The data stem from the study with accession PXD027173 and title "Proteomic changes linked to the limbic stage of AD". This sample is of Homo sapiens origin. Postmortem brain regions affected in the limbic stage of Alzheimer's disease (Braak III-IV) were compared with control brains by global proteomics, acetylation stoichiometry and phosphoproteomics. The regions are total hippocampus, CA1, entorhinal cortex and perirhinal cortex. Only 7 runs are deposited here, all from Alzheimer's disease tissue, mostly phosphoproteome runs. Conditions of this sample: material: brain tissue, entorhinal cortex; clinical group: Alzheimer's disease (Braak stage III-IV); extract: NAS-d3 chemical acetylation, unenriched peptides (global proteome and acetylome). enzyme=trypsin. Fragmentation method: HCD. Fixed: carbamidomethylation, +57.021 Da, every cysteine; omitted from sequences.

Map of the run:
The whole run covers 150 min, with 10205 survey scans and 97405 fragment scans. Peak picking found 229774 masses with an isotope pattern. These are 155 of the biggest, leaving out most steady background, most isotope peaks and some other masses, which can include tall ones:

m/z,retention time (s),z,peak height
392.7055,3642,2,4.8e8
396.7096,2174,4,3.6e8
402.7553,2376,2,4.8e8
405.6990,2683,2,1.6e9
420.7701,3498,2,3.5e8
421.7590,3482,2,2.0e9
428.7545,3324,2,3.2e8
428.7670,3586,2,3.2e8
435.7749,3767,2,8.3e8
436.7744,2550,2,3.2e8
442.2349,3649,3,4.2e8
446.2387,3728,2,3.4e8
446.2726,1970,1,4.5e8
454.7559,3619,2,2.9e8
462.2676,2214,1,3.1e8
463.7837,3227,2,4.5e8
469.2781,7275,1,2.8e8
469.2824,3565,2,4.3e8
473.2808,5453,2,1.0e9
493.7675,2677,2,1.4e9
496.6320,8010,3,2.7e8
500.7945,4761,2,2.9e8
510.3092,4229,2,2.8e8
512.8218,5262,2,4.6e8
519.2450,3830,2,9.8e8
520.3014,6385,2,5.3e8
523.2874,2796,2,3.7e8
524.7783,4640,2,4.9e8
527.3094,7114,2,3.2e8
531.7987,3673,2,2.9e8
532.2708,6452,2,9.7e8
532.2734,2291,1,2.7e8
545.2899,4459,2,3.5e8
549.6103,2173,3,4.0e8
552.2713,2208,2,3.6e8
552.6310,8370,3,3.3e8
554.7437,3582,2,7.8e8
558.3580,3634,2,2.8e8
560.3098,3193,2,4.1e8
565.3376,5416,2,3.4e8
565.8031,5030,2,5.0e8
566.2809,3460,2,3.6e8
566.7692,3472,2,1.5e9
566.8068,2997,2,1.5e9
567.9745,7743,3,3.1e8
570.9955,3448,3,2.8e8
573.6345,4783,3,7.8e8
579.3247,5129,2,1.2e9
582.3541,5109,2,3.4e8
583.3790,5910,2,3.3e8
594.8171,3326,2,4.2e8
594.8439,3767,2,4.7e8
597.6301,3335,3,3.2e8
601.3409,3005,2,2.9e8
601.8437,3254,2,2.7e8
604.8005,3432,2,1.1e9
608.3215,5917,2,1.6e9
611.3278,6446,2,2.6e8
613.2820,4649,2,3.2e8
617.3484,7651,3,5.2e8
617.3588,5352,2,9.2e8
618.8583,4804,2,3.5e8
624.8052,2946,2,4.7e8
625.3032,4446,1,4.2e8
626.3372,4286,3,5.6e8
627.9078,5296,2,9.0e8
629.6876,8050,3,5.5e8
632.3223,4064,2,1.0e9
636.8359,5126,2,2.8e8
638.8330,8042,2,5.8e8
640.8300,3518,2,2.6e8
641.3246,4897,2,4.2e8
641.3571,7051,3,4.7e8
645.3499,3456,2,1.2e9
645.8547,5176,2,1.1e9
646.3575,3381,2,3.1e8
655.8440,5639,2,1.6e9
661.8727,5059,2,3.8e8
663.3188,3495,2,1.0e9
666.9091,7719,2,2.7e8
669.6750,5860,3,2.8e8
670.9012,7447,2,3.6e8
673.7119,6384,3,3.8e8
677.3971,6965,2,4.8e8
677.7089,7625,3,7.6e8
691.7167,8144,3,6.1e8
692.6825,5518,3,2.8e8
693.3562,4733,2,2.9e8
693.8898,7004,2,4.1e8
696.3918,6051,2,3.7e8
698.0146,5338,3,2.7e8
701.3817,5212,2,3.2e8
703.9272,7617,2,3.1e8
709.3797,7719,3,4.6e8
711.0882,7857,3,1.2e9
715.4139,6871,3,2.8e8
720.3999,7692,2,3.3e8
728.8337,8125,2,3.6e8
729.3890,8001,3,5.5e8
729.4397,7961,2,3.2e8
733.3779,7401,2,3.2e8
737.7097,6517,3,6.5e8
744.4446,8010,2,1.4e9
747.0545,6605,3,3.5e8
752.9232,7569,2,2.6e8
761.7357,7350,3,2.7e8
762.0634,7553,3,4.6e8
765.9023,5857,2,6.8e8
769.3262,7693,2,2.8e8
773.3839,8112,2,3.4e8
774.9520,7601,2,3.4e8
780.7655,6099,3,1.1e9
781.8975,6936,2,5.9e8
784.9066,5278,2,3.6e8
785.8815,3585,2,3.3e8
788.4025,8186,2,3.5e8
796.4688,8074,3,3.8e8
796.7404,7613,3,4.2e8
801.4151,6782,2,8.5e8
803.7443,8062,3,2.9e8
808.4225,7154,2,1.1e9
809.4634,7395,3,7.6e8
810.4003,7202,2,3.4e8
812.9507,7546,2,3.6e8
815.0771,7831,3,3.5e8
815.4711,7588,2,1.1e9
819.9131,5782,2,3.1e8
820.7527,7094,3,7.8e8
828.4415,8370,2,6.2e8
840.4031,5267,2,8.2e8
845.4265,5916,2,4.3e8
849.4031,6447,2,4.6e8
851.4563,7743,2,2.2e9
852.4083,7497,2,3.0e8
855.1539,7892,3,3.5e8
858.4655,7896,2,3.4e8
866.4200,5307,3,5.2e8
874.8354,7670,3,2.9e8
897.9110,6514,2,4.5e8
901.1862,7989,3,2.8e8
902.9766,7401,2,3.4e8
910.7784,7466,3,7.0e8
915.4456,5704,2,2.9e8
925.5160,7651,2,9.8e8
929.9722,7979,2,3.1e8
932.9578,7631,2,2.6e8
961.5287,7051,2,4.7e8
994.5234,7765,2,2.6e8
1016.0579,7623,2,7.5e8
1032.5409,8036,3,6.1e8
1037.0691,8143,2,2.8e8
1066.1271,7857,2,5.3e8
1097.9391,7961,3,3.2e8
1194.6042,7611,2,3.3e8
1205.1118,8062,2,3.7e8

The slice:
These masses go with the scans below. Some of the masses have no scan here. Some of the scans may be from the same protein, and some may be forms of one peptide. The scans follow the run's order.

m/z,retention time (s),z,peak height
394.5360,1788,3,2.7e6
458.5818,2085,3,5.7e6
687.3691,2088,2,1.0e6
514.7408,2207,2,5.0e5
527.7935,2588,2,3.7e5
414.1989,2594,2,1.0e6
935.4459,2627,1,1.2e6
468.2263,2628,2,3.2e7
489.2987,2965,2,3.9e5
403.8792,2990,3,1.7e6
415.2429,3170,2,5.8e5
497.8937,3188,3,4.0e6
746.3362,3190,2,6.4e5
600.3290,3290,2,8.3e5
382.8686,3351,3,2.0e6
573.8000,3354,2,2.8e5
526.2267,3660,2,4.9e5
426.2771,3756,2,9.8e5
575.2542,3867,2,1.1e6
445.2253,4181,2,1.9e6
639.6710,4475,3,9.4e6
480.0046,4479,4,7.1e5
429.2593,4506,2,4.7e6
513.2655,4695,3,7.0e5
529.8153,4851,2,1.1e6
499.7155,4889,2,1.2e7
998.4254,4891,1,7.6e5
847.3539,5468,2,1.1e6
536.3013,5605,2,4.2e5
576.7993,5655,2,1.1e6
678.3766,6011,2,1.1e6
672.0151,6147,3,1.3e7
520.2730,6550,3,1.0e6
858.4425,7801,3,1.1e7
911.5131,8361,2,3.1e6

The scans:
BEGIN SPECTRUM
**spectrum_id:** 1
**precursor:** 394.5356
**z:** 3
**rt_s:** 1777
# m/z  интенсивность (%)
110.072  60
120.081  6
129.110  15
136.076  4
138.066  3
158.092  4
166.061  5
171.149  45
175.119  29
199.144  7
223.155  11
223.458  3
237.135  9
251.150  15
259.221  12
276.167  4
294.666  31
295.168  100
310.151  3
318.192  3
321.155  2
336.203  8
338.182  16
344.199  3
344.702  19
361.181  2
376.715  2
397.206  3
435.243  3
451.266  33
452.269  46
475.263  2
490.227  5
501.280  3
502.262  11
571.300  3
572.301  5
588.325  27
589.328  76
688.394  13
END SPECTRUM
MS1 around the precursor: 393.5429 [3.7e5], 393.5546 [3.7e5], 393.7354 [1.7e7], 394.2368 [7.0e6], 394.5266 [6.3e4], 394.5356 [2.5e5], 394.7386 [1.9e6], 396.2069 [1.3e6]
Potential peptides: {"THAPATLEADR": 0.30}
From: Activator of 90 kDa heat shock protein ATPase homolog 1 (AHSA1, O95433), if the peptide is right
Ions assigned: 175.119: y1, 361.181: y3, 490.227: y4, 310.151: b3, 158.092: y1-17, 110.072: Imm-H

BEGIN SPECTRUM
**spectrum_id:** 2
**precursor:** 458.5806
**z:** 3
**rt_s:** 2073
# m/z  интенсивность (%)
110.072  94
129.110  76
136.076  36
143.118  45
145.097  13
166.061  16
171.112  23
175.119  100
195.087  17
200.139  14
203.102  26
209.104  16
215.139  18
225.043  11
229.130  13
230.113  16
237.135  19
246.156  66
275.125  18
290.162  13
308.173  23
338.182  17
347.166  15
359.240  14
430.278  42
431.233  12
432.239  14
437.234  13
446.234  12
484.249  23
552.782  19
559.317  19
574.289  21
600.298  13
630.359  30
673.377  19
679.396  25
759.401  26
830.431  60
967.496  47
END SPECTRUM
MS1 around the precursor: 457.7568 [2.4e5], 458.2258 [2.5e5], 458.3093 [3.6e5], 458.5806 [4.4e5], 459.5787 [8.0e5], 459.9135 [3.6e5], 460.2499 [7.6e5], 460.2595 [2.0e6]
Potential peptides: {"VAVHHAEAEALAR": 0.99}
From: Acyl-coenzyme A thioesterase MBLAC2 (MBLAC2, Q68D91)
Ions assigned: 175.119: y1, 246.156: y2, 359.240: y3, 430.278: y4, 559.317: y5, 630.359: y6, 759.401: y7, 830.431: y8, 967.496: y9, 484.249: y9(2+), 552.782: y10(2+), 171.112: b2, 308.173: b6(2+), 229.130: y2-17, 143.118: a2, 209.104: int HA, 237.135: int VH, 275.125: int HH, 110.072: Imm-H

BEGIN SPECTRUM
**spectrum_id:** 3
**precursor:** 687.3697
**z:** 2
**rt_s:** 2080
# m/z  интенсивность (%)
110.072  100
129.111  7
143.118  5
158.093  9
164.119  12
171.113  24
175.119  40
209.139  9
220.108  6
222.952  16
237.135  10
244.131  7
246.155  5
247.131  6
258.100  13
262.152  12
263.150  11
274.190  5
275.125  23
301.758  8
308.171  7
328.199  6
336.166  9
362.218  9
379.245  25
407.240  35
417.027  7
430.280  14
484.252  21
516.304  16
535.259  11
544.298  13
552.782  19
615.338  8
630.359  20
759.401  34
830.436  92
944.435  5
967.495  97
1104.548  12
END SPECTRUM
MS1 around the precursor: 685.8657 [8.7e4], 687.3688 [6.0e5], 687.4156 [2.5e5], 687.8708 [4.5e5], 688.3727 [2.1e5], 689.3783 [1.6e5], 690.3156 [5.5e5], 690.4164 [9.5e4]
The same neutral mass as scan 2, in a different charge state and at about the same time. The peaks in common include scan 2's y2, y4, y6, y7, y8, y9, y9(2+) and y10(2+).
Potential peptides: {"VAVHHAEAEALAR": 0.99}
From: Acyl-coenzyme A thioesterase MBLAC2 (MBLAC2, Q68D91)
Ions assigned: 175.119: y1, 246.155: y2, 430.280: y4, 630.359: y6, 759.401: y7, 830.436: y8, 967.495: y9, 484.252: y9(2+), 1104.548: y10, 552.782: y10(2+), 171.113: b2, 407.240: b4, 544.298: b5, 615.338: b6, 308.171: b6(2+), 158.093: y1-17, 143.118: a2, 379.245: a4, 516.304: a5, 209.139: int VH-28, 237.135: int VH, 247.131: int HH-28, 275.125: int HH, 110.072: Imm-H

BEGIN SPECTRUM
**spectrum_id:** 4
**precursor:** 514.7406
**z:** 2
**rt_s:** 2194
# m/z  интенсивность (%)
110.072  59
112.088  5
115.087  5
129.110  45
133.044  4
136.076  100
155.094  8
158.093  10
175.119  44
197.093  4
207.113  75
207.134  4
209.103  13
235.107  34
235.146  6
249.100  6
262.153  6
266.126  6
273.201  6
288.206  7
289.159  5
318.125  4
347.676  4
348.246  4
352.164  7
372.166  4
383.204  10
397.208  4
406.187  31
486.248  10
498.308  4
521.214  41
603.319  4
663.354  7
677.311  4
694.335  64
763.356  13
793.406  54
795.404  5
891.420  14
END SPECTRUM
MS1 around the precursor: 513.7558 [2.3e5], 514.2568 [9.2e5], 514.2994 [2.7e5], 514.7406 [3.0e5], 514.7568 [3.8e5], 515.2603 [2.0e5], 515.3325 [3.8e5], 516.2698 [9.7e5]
Potential peptides: {"HQCEIWR": 0.98}
From: Platelet-activating factor acetylhydrolase IB subunit alpha1 (PAFAH1B3, Q15102)
Ions assigned: 175.119: y1, 603.319: y4, 763.356: y5, 891.420: y6, 266.126: b2, 158.093: y1-17, 249.100: b2-17, 110.072: Imm-H, 112.088: Imm-R-17, 133.044: Imm-C(cam)

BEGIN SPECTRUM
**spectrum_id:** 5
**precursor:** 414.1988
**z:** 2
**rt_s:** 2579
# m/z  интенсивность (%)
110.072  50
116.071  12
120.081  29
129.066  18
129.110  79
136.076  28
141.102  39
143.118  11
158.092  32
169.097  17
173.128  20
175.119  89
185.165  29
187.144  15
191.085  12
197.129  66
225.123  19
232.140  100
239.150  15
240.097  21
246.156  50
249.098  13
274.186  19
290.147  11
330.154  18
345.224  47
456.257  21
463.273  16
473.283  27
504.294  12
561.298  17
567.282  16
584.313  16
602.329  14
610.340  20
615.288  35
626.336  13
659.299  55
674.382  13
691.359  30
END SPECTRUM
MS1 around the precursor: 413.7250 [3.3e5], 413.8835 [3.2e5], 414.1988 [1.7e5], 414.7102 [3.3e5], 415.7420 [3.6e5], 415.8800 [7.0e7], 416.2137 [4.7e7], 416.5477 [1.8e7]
Potential peptides: no reliable match

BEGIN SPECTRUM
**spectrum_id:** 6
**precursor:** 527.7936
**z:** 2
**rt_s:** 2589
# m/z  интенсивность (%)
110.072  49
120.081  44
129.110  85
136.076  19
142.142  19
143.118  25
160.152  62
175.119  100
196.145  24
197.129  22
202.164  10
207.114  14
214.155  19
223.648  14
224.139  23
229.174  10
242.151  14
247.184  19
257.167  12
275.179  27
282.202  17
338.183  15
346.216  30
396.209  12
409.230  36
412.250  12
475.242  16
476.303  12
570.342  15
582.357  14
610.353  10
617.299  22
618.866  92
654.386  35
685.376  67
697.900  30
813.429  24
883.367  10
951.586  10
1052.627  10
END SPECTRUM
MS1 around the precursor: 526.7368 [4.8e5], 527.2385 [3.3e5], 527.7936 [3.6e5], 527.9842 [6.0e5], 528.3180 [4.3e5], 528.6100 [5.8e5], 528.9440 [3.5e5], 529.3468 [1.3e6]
Potential peptides: {"QLQPIHYR": 0.99}
From: MAP kinase-activating death domain protein (MADD, Q8WXG6)
Ions assigned: 175.119: y1, 338.183: y2, 475.242: y3, 685.376: y5, 813.429: y6, 242.151: b2, 224.139: b2-18, 214.155: a2, 110.072: Imm-H, 136.076: Imm-Y

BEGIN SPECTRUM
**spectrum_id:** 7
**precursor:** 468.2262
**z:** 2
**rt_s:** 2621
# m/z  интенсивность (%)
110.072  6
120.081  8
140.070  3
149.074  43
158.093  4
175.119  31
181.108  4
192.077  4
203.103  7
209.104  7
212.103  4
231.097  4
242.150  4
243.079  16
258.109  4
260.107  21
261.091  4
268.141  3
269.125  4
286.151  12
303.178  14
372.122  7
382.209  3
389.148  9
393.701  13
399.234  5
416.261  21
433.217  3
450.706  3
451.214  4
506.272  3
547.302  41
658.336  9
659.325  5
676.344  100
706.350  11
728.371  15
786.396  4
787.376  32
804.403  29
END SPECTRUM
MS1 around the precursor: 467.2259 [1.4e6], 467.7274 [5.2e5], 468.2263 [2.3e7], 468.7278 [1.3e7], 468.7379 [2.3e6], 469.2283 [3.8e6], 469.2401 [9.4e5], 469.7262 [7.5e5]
Potential peptides: {"MQEMLQR": 0.99}
From: Septin-5 (SEPTIN5, Q99719)
Ions assigned: 175.119: y1, 303.178: y2, 416.261: y3, 547.302: y4, 676.344: y5, 804.403: y6, 260.107: b2, 389.148: b3, 158.093: y1-17, 286.151: y2-17, 399.234: y3-17, 658.336: y5-18, 786.396: y6-18, 787.376: y6-17, 393.701: y6-18(2+), 243.079: b2-17, 372.122: b3-17, 242.150: int LQ, 258.109: int QE, 261.091: int EM

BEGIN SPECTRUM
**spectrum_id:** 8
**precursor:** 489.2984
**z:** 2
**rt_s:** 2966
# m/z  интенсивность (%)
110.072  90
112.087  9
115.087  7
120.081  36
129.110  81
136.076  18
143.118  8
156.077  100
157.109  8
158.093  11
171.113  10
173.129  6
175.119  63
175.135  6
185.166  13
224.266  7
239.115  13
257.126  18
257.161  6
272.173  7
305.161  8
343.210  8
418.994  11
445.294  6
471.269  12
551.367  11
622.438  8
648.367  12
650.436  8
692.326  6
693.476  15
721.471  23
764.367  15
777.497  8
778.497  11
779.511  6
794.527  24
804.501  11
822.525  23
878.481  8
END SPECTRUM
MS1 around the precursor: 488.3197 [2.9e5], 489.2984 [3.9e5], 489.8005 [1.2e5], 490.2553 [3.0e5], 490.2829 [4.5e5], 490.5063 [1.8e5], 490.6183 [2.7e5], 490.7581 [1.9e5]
Potential peptides: {"RPLLAVATH": 0.98}
From: Acyl-coenzyme A thioesterase MBLAC2 (MBLAC2, Q68D91)
Ions assigned: 156.077: y1, 257.126: y2, 551.367: b5, 650.436: b6, 721.471: b7, 822.525: b8, 239.115: y2-18, 804.501: b8-18, 622.438: a6, 693.476: a7, 794.527: a8, 110.072: Imm-H, 112.087: Imm-R-17

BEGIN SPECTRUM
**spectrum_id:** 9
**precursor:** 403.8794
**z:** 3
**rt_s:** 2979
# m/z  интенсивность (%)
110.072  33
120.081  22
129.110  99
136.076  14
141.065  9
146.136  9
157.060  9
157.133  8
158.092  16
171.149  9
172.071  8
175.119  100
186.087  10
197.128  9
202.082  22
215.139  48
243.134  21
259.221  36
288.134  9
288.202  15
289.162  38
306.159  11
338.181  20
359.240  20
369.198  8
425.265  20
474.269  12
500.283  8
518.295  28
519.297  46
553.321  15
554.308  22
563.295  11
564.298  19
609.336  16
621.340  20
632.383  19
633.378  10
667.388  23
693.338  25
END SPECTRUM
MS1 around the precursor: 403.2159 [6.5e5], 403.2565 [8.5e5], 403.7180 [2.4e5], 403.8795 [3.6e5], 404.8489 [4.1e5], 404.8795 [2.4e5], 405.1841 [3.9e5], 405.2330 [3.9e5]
Potential peptides: {"LENGELEHIR": 0.99}
From: Platelet-activating factor acetylhydrolase IB subunit alpha1 (PAFAH1B3, Q15102)
Ions assigned: 175.119: y1, 288.202: y2, 425.265: y3, 554.308: y4, 667.388: y5, 243.134: b2, 158.092: y1-17, 215.139: a2, 110.072: Imm-H

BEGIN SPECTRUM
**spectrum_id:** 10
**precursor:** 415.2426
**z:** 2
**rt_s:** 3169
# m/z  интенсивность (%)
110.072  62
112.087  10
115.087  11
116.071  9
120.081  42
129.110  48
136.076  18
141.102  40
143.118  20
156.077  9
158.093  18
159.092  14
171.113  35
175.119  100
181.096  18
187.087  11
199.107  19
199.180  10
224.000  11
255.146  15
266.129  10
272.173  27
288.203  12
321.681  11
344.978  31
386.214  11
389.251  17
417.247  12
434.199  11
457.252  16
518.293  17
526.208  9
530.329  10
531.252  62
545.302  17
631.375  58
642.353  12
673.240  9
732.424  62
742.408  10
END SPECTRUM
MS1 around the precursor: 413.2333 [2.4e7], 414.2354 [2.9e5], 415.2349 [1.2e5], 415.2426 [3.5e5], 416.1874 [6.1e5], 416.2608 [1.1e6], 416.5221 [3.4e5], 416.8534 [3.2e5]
Potential peptides: {"PTLETLR": 0.99}
From: Probable phospholipid-transporting ATPase IIA (ATP9A, O75110)
Ions assigned: 175.119: y1, 288.203: y2, 389.251: y3, 518.293: y4, 631.375: y5, 732.424: y6, 199.107: b2, 158.093: y1-17, 181.096: b2-18, 171.113: a2, 112.087: Imm-R-17

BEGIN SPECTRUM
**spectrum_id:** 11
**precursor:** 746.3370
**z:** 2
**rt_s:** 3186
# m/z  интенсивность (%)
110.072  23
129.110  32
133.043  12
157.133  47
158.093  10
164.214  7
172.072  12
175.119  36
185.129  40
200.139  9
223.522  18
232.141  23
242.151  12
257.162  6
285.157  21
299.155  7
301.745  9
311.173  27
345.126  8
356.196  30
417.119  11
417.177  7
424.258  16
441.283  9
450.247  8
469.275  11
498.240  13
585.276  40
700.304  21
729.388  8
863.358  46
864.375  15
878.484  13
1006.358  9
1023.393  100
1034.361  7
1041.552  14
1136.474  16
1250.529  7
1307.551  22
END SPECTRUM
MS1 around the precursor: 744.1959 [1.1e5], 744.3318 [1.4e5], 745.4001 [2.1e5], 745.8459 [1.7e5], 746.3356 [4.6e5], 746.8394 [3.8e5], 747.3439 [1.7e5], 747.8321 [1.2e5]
Potential peptides: {"ALGNICYDSHEGR": 0.99}
From: Rap1 GTPase-GDP dissociation stimulator 1 (RAP1GDS1, P52306)
Ions assigned: 175.119: y1, 232.141: y2, 498.240: y4, 585.276: y5, 700.304: y6, 863.358: y7, 1023.393: y8, 1136.474: y9, 1250.529: y10, 1307.551: y11, 185.129: b2, 242.151: b3, 356.196: b4, 469.275: b5, 158.093: y1-17, 1006.358: y8-17, 157.133: a2, 441.283: a5, 172.072: int GN, 285.157: int LGN, 110.072: Imm-H, 133.043: Imm-C(cam)

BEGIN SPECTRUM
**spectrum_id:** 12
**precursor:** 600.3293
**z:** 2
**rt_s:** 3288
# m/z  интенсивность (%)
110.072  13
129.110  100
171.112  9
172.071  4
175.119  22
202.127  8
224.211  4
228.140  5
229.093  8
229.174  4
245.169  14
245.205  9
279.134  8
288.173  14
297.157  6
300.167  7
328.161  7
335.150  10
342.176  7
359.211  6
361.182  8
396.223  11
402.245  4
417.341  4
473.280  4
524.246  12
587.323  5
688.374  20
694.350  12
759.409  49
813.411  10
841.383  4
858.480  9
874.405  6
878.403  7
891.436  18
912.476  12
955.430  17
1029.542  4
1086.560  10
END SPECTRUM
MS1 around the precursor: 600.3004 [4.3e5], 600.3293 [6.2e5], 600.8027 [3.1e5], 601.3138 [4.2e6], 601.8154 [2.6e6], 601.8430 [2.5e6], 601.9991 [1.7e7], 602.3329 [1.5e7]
Potential peptides: {"IGGNVATNAGGLR": 0.99}
From: D-2-hydroxyglutarate dehydrogenase, mitochondrial (D2HGDH, Q8N465)
Ions assigned: 175.119: y1, 402.245: y4, 473.280: y5, 587.323: y6, 688.374: y7, 759.409: y8, 858.480: y9, 1029.542: y11, 1086.560: y12, 171.112: b2, 342.176: b4, 229.093: int GGN, 328.161: int GGNV

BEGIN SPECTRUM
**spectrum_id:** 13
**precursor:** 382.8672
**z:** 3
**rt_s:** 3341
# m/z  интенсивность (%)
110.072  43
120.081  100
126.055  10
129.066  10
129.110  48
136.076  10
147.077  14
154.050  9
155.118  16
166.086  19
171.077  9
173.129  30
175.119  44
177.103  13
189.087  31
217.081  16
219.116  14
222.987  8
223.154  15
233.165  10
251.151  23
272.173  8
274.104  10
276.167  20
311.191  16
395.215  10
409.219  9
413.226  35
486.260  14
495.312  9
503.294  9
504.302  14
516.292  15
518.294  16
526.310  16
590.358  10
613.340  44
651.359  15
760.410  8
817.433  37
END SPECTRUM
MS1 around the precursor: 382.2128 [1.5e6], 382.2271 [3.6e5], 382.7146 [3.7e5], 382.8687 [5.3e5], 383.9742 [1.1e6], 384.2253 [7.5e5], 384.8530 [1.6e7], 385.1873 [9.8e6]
Potential peptides: {"LSEGFSIHTR": 0.99}
From: Proteasome subunit beta type-1 (PSMB1, P20618)
Ions assigned: 175.119: y1, 276.167: y2, 413.226: y3, 526.310: y4, 613.340: y5, 760.410: y6, 817.433: y7, 409.219: y7(2+), 395.215: y3-18, 173.129: a2, 189.087: int SE-28, 217.081: int SE, 223.154: int IH-28, 251.151: int IH, 274.104: int SEG, 110.072: Imm-H, 120.081: Imm-F

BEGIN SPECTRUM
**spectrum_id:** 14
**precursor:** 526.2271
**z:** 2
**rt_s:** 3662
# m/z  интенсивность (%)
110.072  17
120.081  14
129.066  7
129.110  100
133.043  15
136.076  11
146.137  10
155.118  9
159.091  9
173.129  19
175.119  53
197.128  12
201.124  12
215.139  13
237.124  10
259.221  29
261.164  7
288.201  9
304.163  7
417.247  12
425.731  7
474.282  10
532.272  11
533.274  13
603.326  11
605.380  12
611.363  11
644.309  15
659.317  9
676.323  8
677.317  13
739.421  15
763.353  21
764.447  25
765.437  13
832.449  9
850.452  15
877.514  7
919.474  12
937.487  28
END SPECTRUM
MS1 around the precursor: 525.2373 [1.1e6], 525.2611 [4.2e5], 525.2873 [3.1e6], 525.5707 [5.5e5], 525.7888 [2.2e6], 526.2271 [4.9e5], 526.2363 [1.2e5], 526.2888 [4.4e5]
Potential peptides: {"AGCCEWLR": 0.99}
From: Probable phospholipid-transporting ATPase IIA (ATP9A, O75110)
Ions assigned: 175.119: y1, 288.201: y2, 474.282: y3, 603.326: y4, 763.353: y5, 129.066: b2, 133.043: Imm-C(cam), 159.091: Imm-W

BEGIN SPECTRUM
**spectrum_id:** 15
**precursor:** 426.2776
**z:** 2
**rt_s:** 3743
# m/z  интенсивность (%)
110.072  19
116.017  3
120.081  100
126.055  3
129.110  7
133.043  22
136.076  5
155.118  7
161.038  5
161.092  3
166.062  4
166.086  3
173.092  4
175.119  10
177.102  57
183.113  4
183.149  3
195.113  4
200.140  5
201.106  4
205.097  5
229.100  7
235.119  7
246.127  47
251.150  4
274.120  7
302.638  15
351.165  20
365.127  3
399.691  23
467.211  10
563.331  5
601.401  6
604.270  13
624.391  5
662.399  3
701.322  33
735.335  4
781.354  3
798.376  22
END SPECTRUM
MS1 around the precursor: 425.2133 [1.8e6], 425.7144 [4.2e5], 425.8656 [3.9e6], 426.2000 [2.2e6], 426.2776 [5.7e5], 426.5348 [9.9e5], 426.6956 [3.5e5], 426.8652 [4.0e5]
Potential peptides: unassigned

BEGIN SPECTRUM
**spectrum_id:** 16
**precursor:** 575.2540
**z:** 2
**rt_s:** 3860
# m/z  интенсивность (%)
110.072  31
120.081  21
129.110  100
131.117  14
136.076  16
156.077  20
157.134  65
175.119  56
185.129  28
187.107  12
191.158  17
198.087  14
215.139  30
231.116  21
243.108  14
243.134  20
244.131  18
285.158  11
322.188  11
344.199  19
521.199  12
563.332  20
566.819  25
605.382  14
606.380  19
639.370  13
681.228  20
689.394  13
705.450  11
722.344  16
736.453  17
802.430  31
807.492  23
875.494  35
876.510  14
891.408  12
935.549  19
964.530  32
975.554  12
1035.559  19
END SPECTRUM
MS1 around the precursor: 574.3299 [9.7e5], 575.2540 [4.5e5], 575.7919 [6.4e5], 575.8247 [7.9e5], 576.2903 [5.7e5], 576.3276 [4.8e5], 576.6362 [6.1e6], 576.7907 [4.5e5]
Relative to scan 11, the neutral mass is about 342.17 Da lighter. The peaks in common include scan 11's b2. Moved by the same mass: scan 11's y4 to 156.077 (y1 here), y5 to 243.108 (y2 here), y7 to 521.199 (y4 here), y8 to 681.228 (y5 here).
Potential peptides: {"ALGNICYDSH": 0.85}
From: Rap1 GTPase-GDP dissociation stimulator 1 (RAP1GDS1, P52306)
Ions assigned: 156.077: y1, 243.108: y2, 521.199: y4, 681.228: y5, 185.129: b2, 157.134: a2, 285.158: int LGN, 110.072: Imm-H, 136.076: Imm-Y

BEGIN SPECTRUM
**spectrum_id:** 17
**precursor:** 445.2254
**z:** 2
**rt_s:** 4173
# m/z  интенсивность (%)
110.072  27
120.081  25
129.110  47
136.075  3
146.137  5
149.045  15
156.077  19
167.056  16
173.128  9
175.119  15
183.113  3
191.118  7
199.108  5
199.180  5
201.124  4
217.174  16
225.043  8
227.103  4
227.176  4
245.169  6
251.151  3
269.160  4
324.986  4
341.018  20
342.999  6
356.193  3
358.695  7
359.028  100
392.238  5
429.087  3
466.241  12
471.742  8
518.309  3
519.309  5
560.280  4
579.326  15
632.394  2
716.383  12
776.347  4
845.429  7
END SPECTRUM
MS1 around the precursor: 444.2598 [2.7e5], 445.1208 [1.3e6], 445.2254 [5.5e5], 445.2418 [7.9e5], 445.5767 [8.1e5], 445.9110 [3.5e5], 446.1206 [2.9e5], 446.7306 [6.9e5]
Relative to scan 13, the neutral mass is about 257.14 Da lighter. Moved by the same mass: that scan's y3 to 156.077 (y1 here), y4 to 269.160 (y2 here), y5 to 356.193 (y3 here), y7 to 560.280 (y5 here).
Potential peptides: {"LSEGFSIH": 0.90}
From: Proteasome subunit beta type-1 (PSMB1, P20618)
Ions assigned: 156.077: y1, 269.160: y2, 356.193: y3, 560.280: y5, 776.347: y7, 201.124: b2, 251.151: y2-18, 183.113: b2-18, 173.128: a2, 110.072: Imm-H, 120.081: Imm-F

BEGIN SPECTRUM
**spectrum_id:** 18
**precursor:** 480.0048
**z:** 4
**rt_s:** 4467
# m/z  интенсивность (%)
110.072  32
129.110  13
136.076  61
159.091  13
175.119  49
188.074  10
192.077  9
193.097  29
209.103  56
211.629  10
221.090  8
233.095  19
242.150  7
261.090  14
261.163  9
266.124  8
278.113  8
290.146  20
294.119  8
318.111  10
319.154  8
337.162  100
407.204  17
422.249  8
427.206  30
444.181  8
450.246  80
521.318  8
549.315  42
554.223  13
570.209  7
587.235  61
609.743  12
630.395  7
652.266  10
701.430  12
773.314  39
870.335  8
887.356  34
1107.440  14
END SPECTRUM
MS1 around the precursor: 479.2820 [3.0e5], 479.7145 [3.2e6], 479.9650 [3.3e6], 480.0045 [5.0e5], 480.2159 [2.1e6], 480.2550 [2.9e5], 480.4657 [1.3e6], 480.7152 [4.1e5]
Potential peptides: {"HVEDGNVTVQHAALSALR": 0.60}
From: Rap1 GTPase-GDP dissociation stimulator 1 (RAP1GDS1, P52306), if the peptide is right
Ions assigned: 175.119: y1, 630.395: y6, 701.430: y7, 652.266: b6, 110.072: Imm-H
Probable second peptide in the scan: AHQLVMEGYNWCHDR, 4+, precursor 479.71. Ions: 209.103: b2, 290.146: y2, 337.162: b3, 427.206: y3, 450.246: b4, 549.315: b5, 587.235: y4, 773.314: y5, 887.356: y6, 1107.440: y8

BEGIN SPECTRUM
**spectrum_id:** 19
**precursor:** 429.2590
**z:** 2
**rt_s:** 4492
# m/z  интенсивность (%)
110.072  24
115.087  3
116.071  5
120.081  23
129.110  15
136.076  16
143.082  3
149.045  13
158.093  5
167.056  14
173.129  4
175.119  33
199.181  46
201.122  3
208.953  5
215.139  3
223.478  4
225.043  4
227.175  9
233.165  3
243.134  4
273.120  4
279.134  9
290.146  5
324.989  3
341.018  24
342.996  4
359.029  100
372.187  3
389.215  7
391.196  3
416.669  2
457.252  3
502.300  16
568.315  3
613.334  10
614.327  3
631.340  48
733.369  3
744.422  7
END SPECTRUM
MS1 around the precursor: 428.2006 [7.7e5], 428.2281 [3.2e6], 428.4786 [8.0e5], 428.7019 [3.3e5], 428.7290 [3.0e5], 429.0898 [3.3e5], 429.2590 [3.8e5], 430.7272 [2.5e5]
Potential peptides: {"LIELVDR": 0.99}
From: Acyl-coenzyme A thioesterase MBLAC2 (MBLAC2, Q68D91)
Ions assigned: 175.119: y1, 290.146: y2, 389.215: y3, 502.300: y4, 631.340: y5, 744.422: y6, 227.175: b2, 158.093: y1-17, 273.120: y2-17, 372.187: y3-17, 613.334: y5-18, 199.181: a2

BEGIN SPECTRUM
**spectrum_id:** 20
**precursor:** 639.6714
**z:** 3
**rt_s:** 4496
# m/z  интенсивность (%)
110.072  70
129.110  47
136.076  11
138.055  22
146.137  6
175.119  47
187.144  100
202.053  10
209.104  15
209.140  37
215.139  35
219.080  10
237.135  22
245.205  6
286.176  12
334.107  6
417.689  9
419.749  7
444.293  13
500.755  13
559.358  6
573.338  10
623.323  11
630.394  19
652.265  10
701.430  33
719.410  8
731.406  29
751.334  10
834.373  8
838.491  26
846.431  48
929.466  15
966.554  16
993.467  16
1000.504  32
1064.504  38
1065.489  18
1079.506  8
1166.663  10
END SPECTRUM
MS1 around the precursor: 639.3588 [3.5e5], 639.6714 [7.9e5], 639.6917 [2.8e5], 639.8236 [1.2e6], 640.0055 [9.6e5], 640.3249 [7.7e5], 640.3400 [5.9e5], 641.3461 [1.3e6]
Potential peptides: {"HVEDGNVTVQHAALSALR": 0.99}
From: Rap1 GTPase-GDP dissociation stimulator 1 (RAP1GDS1, P52306)
Ions assigned: 175.119: y1, 559.358: y5, 630.394: y6, 701.430: y7, 838.491: y8, 419.749: y8(2+), 966.554: y9, 1166.663: y11, 237.135: b2, 652.265: b6, 751.334: b7, 1079.506: b10, 834.373: b8-18, 417.689: b8-18(2+), 209.140: a2, 110.072: Imm-H

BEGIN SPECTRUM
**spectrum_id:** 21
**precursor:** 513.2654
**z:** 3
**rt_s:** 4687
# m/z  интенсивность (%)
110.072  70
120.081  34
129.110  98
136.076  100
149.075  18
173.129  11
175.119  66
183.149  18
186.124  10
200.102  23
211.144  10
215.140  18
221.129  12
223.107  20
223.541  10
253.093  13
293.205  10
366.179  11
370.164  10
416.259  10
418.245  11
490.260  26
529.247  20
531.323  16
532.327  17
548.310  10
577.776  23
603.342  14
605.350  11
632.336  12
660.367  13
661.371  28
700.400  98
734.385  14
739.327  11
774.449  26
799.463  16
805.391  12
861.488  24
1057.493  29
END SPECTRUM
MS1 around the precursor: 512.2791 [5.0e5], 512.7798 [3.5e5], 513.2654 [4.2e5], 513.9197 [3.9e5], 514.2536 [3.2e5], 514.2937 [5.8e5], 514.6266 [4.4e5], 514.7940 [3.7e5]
Potential peptides: {"MQNVEHVPLSLDR": 0.90}
From: Proteasome subunit beta type-1 (PSMB1, P20618)
Ions assigned: 175.119: y1, 490.260: y4, 603.342: y5, 700.400: y6, 799.463: y7, 739.327: b6, 370.164: b6(2+), 366.179: int VEH, 110.072: Imm-H

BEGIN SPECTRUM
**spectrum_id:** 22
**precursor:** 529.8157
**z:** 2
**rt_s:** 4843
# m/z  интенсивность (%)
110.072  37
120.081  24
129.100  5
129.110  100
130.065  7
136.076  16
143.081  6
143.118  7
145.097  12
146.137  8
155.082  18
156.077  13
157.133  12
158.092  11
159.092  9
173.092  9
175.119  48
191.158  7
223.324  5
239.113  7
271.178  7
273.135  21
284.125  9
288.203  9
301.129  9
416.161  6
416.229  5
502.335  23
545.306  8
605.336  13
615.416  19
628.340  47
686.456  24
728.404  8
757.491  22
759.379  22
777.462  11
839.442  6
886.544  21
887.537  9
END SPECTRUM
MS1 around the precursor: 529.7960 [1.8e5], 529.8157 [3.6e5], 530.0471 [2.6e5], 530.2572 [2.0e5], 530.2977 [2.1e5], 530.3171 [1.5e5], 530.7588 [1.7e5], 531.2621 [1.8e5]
Potential peptides: {"ATEAAITILR": 0.99}
From: T-complex protein 1 subunit alpha (TCP1, P17987)
Ions assigned: 175.119: y1, 288.203: y2, 502.335: y4, 615.416: y5, 686.456: y6, 757.491: y7, 886.544: y8, 173.092: b2, 158.092: y1-17, 271.178: y2-17, 155.082: b2-18, 284.125: b3-18, 145.097: a2

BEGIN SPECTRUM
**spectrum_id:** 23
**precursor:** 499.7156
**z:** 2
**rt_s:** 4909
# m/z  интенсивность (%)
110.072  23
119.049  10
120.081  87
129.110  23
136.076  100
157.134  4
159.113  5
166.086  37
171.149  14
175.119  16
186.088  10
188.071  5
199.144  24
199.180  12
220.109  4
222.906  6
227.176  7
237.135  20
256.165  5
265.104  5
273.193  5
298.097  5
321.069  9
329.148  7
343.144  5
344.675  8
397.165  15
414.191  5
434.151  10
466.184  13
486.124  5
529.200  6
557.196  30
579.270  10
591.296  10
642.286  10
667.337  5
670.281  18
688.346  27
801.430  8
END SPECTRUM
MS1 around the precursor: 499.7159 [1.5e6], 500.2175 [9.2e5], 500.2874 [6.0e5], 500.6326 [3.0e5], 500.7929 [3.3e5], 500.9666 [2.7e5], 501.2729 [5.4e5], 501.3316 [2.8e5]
Potential peptides: {"VHCCLYF": 0.95}
From: Septin-5 (SEPTIN5, Q99719) (or a close relative)
Ions assigned: 166.086: y1, 329.148: y2, 237.135: b2, 397.165: b3, 557.196: b4, 670.281: b5, 529.200: a4, 642.286: a5, 298.097: int HC, 321.069: int CC, 434.151: int CCL, 110.072: Imm-H, 120.081: Imm-F, 136.076: Imm-Y

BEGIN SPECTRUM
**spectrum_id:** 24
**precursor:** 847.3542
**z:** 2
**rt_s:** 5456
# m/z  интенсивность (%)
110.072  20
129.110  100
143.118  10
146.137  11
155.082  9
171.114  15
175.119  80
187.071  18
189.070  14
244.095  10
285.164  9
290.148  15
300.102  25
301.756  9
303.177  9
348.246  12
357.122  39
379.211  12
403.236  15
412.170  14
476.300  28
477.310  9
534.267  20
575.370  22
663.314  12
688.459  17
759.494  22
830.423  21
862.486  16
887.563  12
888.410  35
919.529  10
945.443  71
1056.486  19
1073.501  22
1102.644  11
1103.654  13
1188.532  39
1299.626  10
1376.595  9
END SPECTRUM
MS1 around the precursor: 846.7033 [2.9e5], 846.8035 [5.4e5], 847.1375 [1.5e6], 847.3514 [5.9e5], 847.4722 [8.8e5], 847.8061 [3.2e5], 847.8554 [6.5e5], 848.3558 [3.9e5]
Potential peptides: {"EGMGMDQGPQEMIDR": 0.99}
From: MAP kinase-activating death domain protein (MADD, Q8WXG6)
Ions assigned: 175.119: y1, 290.148: y2, 403.236: y3, 534.267: y4, 663.314: y5, 888.410: y7, 945.443: y8, 1073.501: y9, 1188.532: y10, 1376.595: y12, 187.071: b2, 1056.486: y9-17, 300.102: b3-18, 357.122: b4-18, 155.082: int GP, 189.070: int GM, 244.095: int DQ

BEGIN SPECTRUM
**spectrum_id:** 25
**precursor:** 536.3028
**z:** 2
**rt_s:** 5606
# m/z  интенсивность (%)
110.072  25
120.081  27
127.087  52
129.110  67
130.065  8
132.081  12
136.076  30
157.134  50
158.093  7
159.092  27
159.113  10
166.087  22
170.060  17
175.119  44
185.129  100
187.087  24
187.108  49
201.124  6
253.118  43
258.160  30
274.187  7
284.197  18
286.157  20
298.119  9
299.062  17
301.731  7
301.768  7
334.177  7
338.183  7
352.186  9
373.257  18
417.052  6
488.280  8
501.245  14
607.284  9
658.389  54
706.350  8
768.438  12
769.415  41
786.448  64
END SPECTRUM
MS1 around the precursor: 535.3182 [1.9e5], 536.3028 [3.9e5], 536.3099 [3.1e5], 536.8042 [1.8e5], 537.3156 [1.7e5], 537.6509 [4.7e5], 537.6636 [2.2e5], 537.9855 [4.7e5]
Potential peptides: {"VWQGLDVVR": 0.99}
From: Nucleoside diphosphate kinase 3 (NME3, Q13232)
Ions assigned: 175.119: y1, 274.187: y2, 373.257: y3, 488.280: y4, 658.389: y6, 786.448: y7, 286.157: b2, 158.093: y1-17, 768.438: y7-18, 769.415: y7-17, 258.160: a2, 159.092: Imm-W

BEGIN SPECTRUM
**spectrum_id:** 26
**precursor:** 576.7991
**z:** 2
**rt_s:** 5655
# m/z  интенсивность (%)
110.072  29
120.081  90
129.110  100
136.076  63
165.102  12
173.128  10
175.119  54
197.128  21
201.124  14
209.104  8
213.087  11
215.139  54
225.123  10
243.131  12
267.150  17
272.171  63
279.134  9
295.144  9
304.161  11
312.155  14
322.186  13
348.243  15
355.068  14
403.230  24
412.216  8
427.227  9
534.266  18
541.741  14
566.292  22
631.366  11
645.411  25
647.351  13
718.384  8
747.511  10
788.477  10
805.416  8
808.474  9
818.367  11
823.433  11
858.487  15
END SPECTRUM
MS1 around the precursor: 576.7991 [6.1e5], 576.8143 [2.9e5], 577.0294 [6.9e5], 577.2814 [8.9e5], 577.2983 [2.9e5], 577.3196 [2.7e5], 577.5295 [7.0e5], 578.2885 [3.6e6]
Potential peptides: {"ELSPDIAHLAS": 0.65}
From: Leucine-rich repeat-containing protein 47 (LRRC47, Q8N1G4), if the peptide is right
Ions assigned: 427.227: y4, 823.433: y8, 412.216: y8(2+), 243.131: b2, 805.416: y8-18, 225.123: b2-18, 312.155: b3-18, 215.139: a2, 110.072: Imm-H

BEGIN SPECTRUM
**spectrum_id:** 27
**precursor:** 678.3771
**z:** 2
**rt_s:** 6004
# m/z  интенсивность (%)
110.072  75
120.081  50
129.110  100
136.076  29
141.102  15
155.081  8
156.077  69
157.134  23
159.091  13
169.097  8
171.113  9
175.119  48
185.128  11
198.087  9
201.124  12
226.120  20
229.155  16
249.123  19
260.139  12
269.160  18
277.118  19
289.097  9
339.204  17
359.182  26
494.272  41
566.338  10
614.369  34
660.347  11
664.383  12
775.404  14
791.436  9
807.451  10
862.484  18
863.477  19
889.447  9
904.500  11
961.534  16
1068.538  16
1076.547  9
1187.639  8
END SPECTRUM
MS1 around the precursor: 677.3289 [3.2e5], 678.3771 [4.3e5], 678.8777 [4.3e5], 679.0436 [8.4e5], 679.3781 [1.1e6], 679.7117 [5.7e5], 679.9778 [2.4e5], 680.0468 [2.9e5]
Potential peptides: {"APGPGLAQGLPQLH": 0.99}
From: Leucine-rich repeat-containing protein 47 (LRRC47, Q8N1G4)
Ions assigned: 156.077: y1, 269.160: y2, 494.272: y4, 664.383: y6, 863.477: y8, 1187.639: y12, 169.097: b2, 226.120: b3, 862.484: b10, 775.404: y7-17, 141.102: a2, 339.204: int LPQ, 110.072: Imm-H

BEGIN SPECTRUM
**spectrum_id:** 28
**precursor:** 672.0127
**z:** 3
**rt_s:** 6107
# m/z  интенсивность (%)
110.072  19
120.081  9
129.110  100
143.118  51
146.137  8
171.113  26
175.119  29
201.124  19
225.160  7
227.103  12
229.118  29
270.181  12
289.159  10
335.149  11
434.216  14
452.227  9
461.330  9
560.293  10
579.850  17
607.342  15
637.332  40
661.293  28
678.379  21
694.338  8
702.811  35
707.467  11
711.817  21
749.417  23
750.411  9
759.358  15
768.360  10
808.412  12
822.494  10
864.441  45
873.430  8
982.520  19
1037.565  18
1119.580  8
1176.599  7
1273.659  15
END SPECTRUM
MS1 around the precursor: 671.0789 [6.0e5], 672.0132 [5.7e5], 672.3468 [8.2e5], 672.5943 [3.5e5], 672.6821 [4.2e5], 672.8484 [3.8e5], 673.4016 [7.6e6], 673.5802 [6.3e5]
Potential peptides: {"GIVEVENQAHCDFVKLR": 0.60}
From: Septin-5 (SEPTIN5, Q99719), if the peptide is right
Ions assigned: 175.119: y1, 1273.659: y10, 637.332: y10(2+), 694.338: y11(2+), 808.412: y13(2+), 171.113: b2, 270.181: b3, 143.118: a2, 110.072: Imm-H, 120.081: Imm-F

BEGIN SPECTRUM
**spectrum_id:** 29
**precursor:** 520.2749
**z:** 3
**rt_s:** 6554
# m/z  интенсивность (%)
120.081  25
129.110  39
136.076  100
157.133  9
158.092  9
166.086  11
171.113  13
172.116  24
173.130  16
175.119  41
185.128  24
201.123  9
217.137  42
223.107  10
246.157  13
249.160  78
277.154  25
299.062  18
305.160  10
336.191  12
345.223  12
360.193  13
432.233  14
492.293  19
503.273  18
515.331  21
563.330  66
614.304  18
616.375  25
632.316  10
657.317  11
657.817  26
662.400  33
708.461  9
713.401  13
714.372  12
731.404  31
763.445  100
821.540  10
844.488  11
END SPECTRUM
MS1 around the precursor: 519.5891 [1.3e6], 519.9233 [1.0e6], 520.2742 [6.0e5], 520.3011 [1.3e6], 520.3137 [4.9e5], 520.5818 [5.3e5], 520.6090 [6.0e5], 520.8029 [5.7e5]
Potential peptides: {"GSEQDVVIDTGLGLR": 0.90}
From: Acyl-coenzyme A thioesterase MBLAC2 (MBLAC2, Q68D91)
Ions assigned: 175.119: y1, 345.223: y3, 515.331: y5, 616.375: y6, 731.404: y7, 844.488: y8, 158.092: y1-17, 713.401: y7-18, 714.372: y7-17
Probable second peptide in the scan: YLTVAAVFR, 2+, precursor 520.30. Ions: 277.154: b2, 492.293: y4, 563.330: y5, 662.400: y6, 763.445: y7

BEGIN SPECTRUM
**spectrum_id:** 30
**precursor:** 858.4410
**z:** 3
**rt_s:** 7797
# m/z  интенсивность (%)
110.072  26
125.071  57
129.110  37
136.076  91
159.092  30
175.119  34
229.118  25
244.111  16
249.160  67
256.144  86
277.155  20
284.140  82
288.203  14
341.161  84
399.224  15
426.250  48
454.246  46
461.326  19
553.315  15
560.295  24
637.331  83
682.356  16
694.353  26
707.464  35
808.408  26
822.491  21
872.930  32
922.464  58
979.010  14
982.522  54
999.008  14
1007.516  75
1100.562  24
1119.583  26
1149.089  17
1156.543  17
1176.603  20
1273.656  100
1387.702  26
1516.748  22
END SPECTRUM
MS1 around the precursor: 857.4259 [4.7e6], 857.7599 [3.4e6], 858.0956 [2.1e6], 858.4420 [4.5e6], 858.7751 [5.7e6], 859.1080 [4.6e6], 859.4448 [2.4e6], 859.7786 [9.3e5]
Potential peptides: {"LYPWGIVEVENQAHCDFVKLR": 0.99}
From: Septin-5 (SEPTIN5, Q99719)
Ions assigned: 175.119: y1, 288.203: y2, 1273.656: y10, 637.331: y10(2+), 1387.702: y11, 694.353: y11(2+), 1516.748: y12, 808.408: y13(2+), 872.930: y14(2+), 922.464: y15(2+), 979.010: y16(2+), 1007.516: y17(2+), 1100.562: y18(2+), 1149.089: y19(2+), 277.155: b2, 560.295: b4, 999.008: y17-17(2+), 249.160: a2, 229.118: int VE, 244.111: int WG, 256.144: int PW-28, 284.140: int PW, 341.161: int PWG, 399.224: int GIVE, 454.246: int PWGI, 553.315: int PWGIV, 682.356: int PWGIVE, 110.072: Imm-H, 136.076: Imm-Y, 159.092: Imm-W

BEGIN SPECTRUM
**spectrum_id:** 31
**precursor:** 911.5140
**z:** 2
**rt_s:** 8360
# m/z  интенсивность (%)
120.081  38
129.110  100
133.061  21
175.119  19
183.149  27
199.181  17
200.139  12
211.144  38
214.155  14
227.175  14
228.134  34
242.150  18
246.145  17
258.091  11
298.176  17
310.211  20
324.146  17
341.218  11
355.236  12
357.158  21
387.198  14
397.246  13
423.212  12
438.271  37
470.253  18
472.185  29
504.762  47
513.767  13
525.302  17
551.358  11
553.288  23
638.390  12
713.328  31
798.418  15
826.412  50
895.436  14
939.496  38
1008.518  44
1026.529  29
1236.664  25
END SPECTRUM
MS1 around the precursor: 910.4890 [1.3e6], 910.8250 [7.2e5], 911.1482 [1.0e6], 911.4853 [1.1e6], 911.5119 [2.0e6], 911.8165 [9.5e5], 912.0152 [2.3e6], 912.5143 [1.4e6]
Potential peptides: {"IPCVDAGLISPLVQLLN": 0.98}
From: Rap1 GTPase-GDP dissociation stimulator 1 (RAP1GDS1, P52306)
Ions assigned: 133.061: y1, 246.145: y2, 211.144: b2, 713.328: b7, 826.412: b8, 939.496: b9, 1026.529: b10, 1236.664: b12, 228.134: y2-18, 341.218: y3-18, 1008.518: b10-18, 183.149: a2, 798.418: a8, 242.150: int AGL, 298.176: int ISP, 310.211: int PLV, 355.236: int QLL, 357.158: int PCV, 397.246: int SPLV, 438.271: int PLVQ, 472.185: int PCVD, 551.358: int PLVQL

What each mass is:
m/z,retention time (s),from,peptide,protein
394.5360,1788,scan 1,THAPATLEADR (only a guess),"AHSA1, if the peptide is right"
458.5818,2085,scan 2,VAVHHAEAEALAR,MBLAC2
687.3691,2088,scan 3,VAVHHAEAEALAR,MBLAC2
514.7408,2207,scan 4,HQCEIWR,PAFAH1B3
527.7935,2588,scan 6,QLQPIHYR,MADD
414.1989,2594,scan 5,unknown,-
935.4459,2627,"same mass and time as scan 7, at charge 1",MQEMLQR,SEPTIN5
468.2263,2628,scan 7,MQEMLQR,SEPTIN5
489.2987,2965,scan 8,RPLLAVATH,MBLAC2
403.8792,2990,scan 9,LENGELEHIR,PAFAH1B3
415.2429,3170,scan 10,PTLETLR,ATP9A
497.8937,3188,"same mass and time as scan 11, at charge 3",ALGNICYDSHEGR,RAP1GDS1
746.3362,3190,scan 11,ALGNICYDSHEGR,RAP1GDS1
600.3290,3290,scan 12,IGGNVATNAGGLR,D2HGDH
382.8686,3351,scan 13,LSEGFSIHTR,PSMB1
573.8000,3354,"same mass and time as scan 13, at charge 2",LSEGFSIHTR,PSMB1
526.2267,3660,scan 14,AGCCEWLR,ATP9A
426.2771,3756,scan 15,unknown,-
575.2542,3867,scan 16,ALGNICYDSH,RAP1GDS1
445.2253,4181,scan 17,LSEGFSIH,PSMB1
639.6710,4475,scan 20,HVEDGNVTVQHAALSALR,RAP1GDS1
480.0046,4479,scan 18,HVEDGNVTVQHAALSALR (uncertain),"RAP1GDS1, if the peptide is right"
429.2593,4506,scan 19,LIELVDR,MBLAC2
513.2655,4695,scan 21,MQNVEHVPLSLDR,PSMB1
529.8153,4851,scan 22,ATEAAITILR,TCP1
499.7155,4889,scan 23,VHCCLYF,SEPTIN5 (or a close relative)
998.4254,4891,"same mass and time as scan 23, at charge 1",VHCCLYF,SEPTIN5 (or a close relative)
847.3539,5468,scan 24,EGMGMDQGPQEMIDR,MADD
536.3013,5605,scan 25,VWQGLDVVR,NME3
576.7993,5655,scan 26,ELSPDIAHLAS (uncertain),"LRRC47, if the peptide is right"
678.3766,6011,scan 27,APGPGLAQGLPQLH,LRRC47
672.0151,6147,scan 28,GIVEVENQAHCDFVKLR (uncertain),"SEPTIN5, if the peptide is right"
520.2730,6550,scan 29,GSEQDVVIDTGLGLR,MBLAC2
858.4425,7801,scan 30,LYPWGIVEVENQAHCDFVKLR,SEPTIN5
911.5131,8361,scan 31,IPCVDAGLISPLVQLLN,RAP1GDS1

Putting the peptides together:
- Scans 2, 3, 8, 19 and 29: 4 peptides of Acyl-coenzyme A thioesterase MBLAC2 (MBLAC2, Q68D91). These scans cover residues 37-51, 75-83, 98-110 and 215-221 of its 279 residues.
- Scans 4 and 9: 2 peptides of Platelet-activating factor acetylhydrolase IB subunit alpha1 (PAFAH1B3, Q15102). These scans cover residues 53-59 and 84-93 of its 231 residues.
- Scans 6 and 24: 2 peptides of MAP kinase-activating death domain protein (MADD, Q8WXG6). These scans cover residues 586-593 and 1337-1351 of its 1647 residues.
- Scans 7, 23 and 30: 3 peptides of Septin-5 (SEPTIN5, Q99719). These scans cover residues 153-159, 264-284 and 355-361 of its 369 residues. 1 of the peptides could also come from a close relative. Scan 28 may belong here too.
- Scans 10 and 14: 2 peptides of Probable phospholipid-transporting ATPase IIA (ATP9A, O75110). These scans cover residues 22-29 and 661-667 of its 1047 residues.
- Scans 11, 16, 20 and 31: 4 peptides of Rap1 GTPase-GDP dissociation stimulator 1 (RAP1GDS1, P52306). These scans cover residues 83-99, 112-124 and 369-386 of its 607 residues. Scan 18 may belong here too.
- Scans 13, 17 and 21: 3 peptides of Proteasome subunit beta type-1 (PSMB1, P20618). These scans cover residues 57-66 and 186-198 of its 241 residues.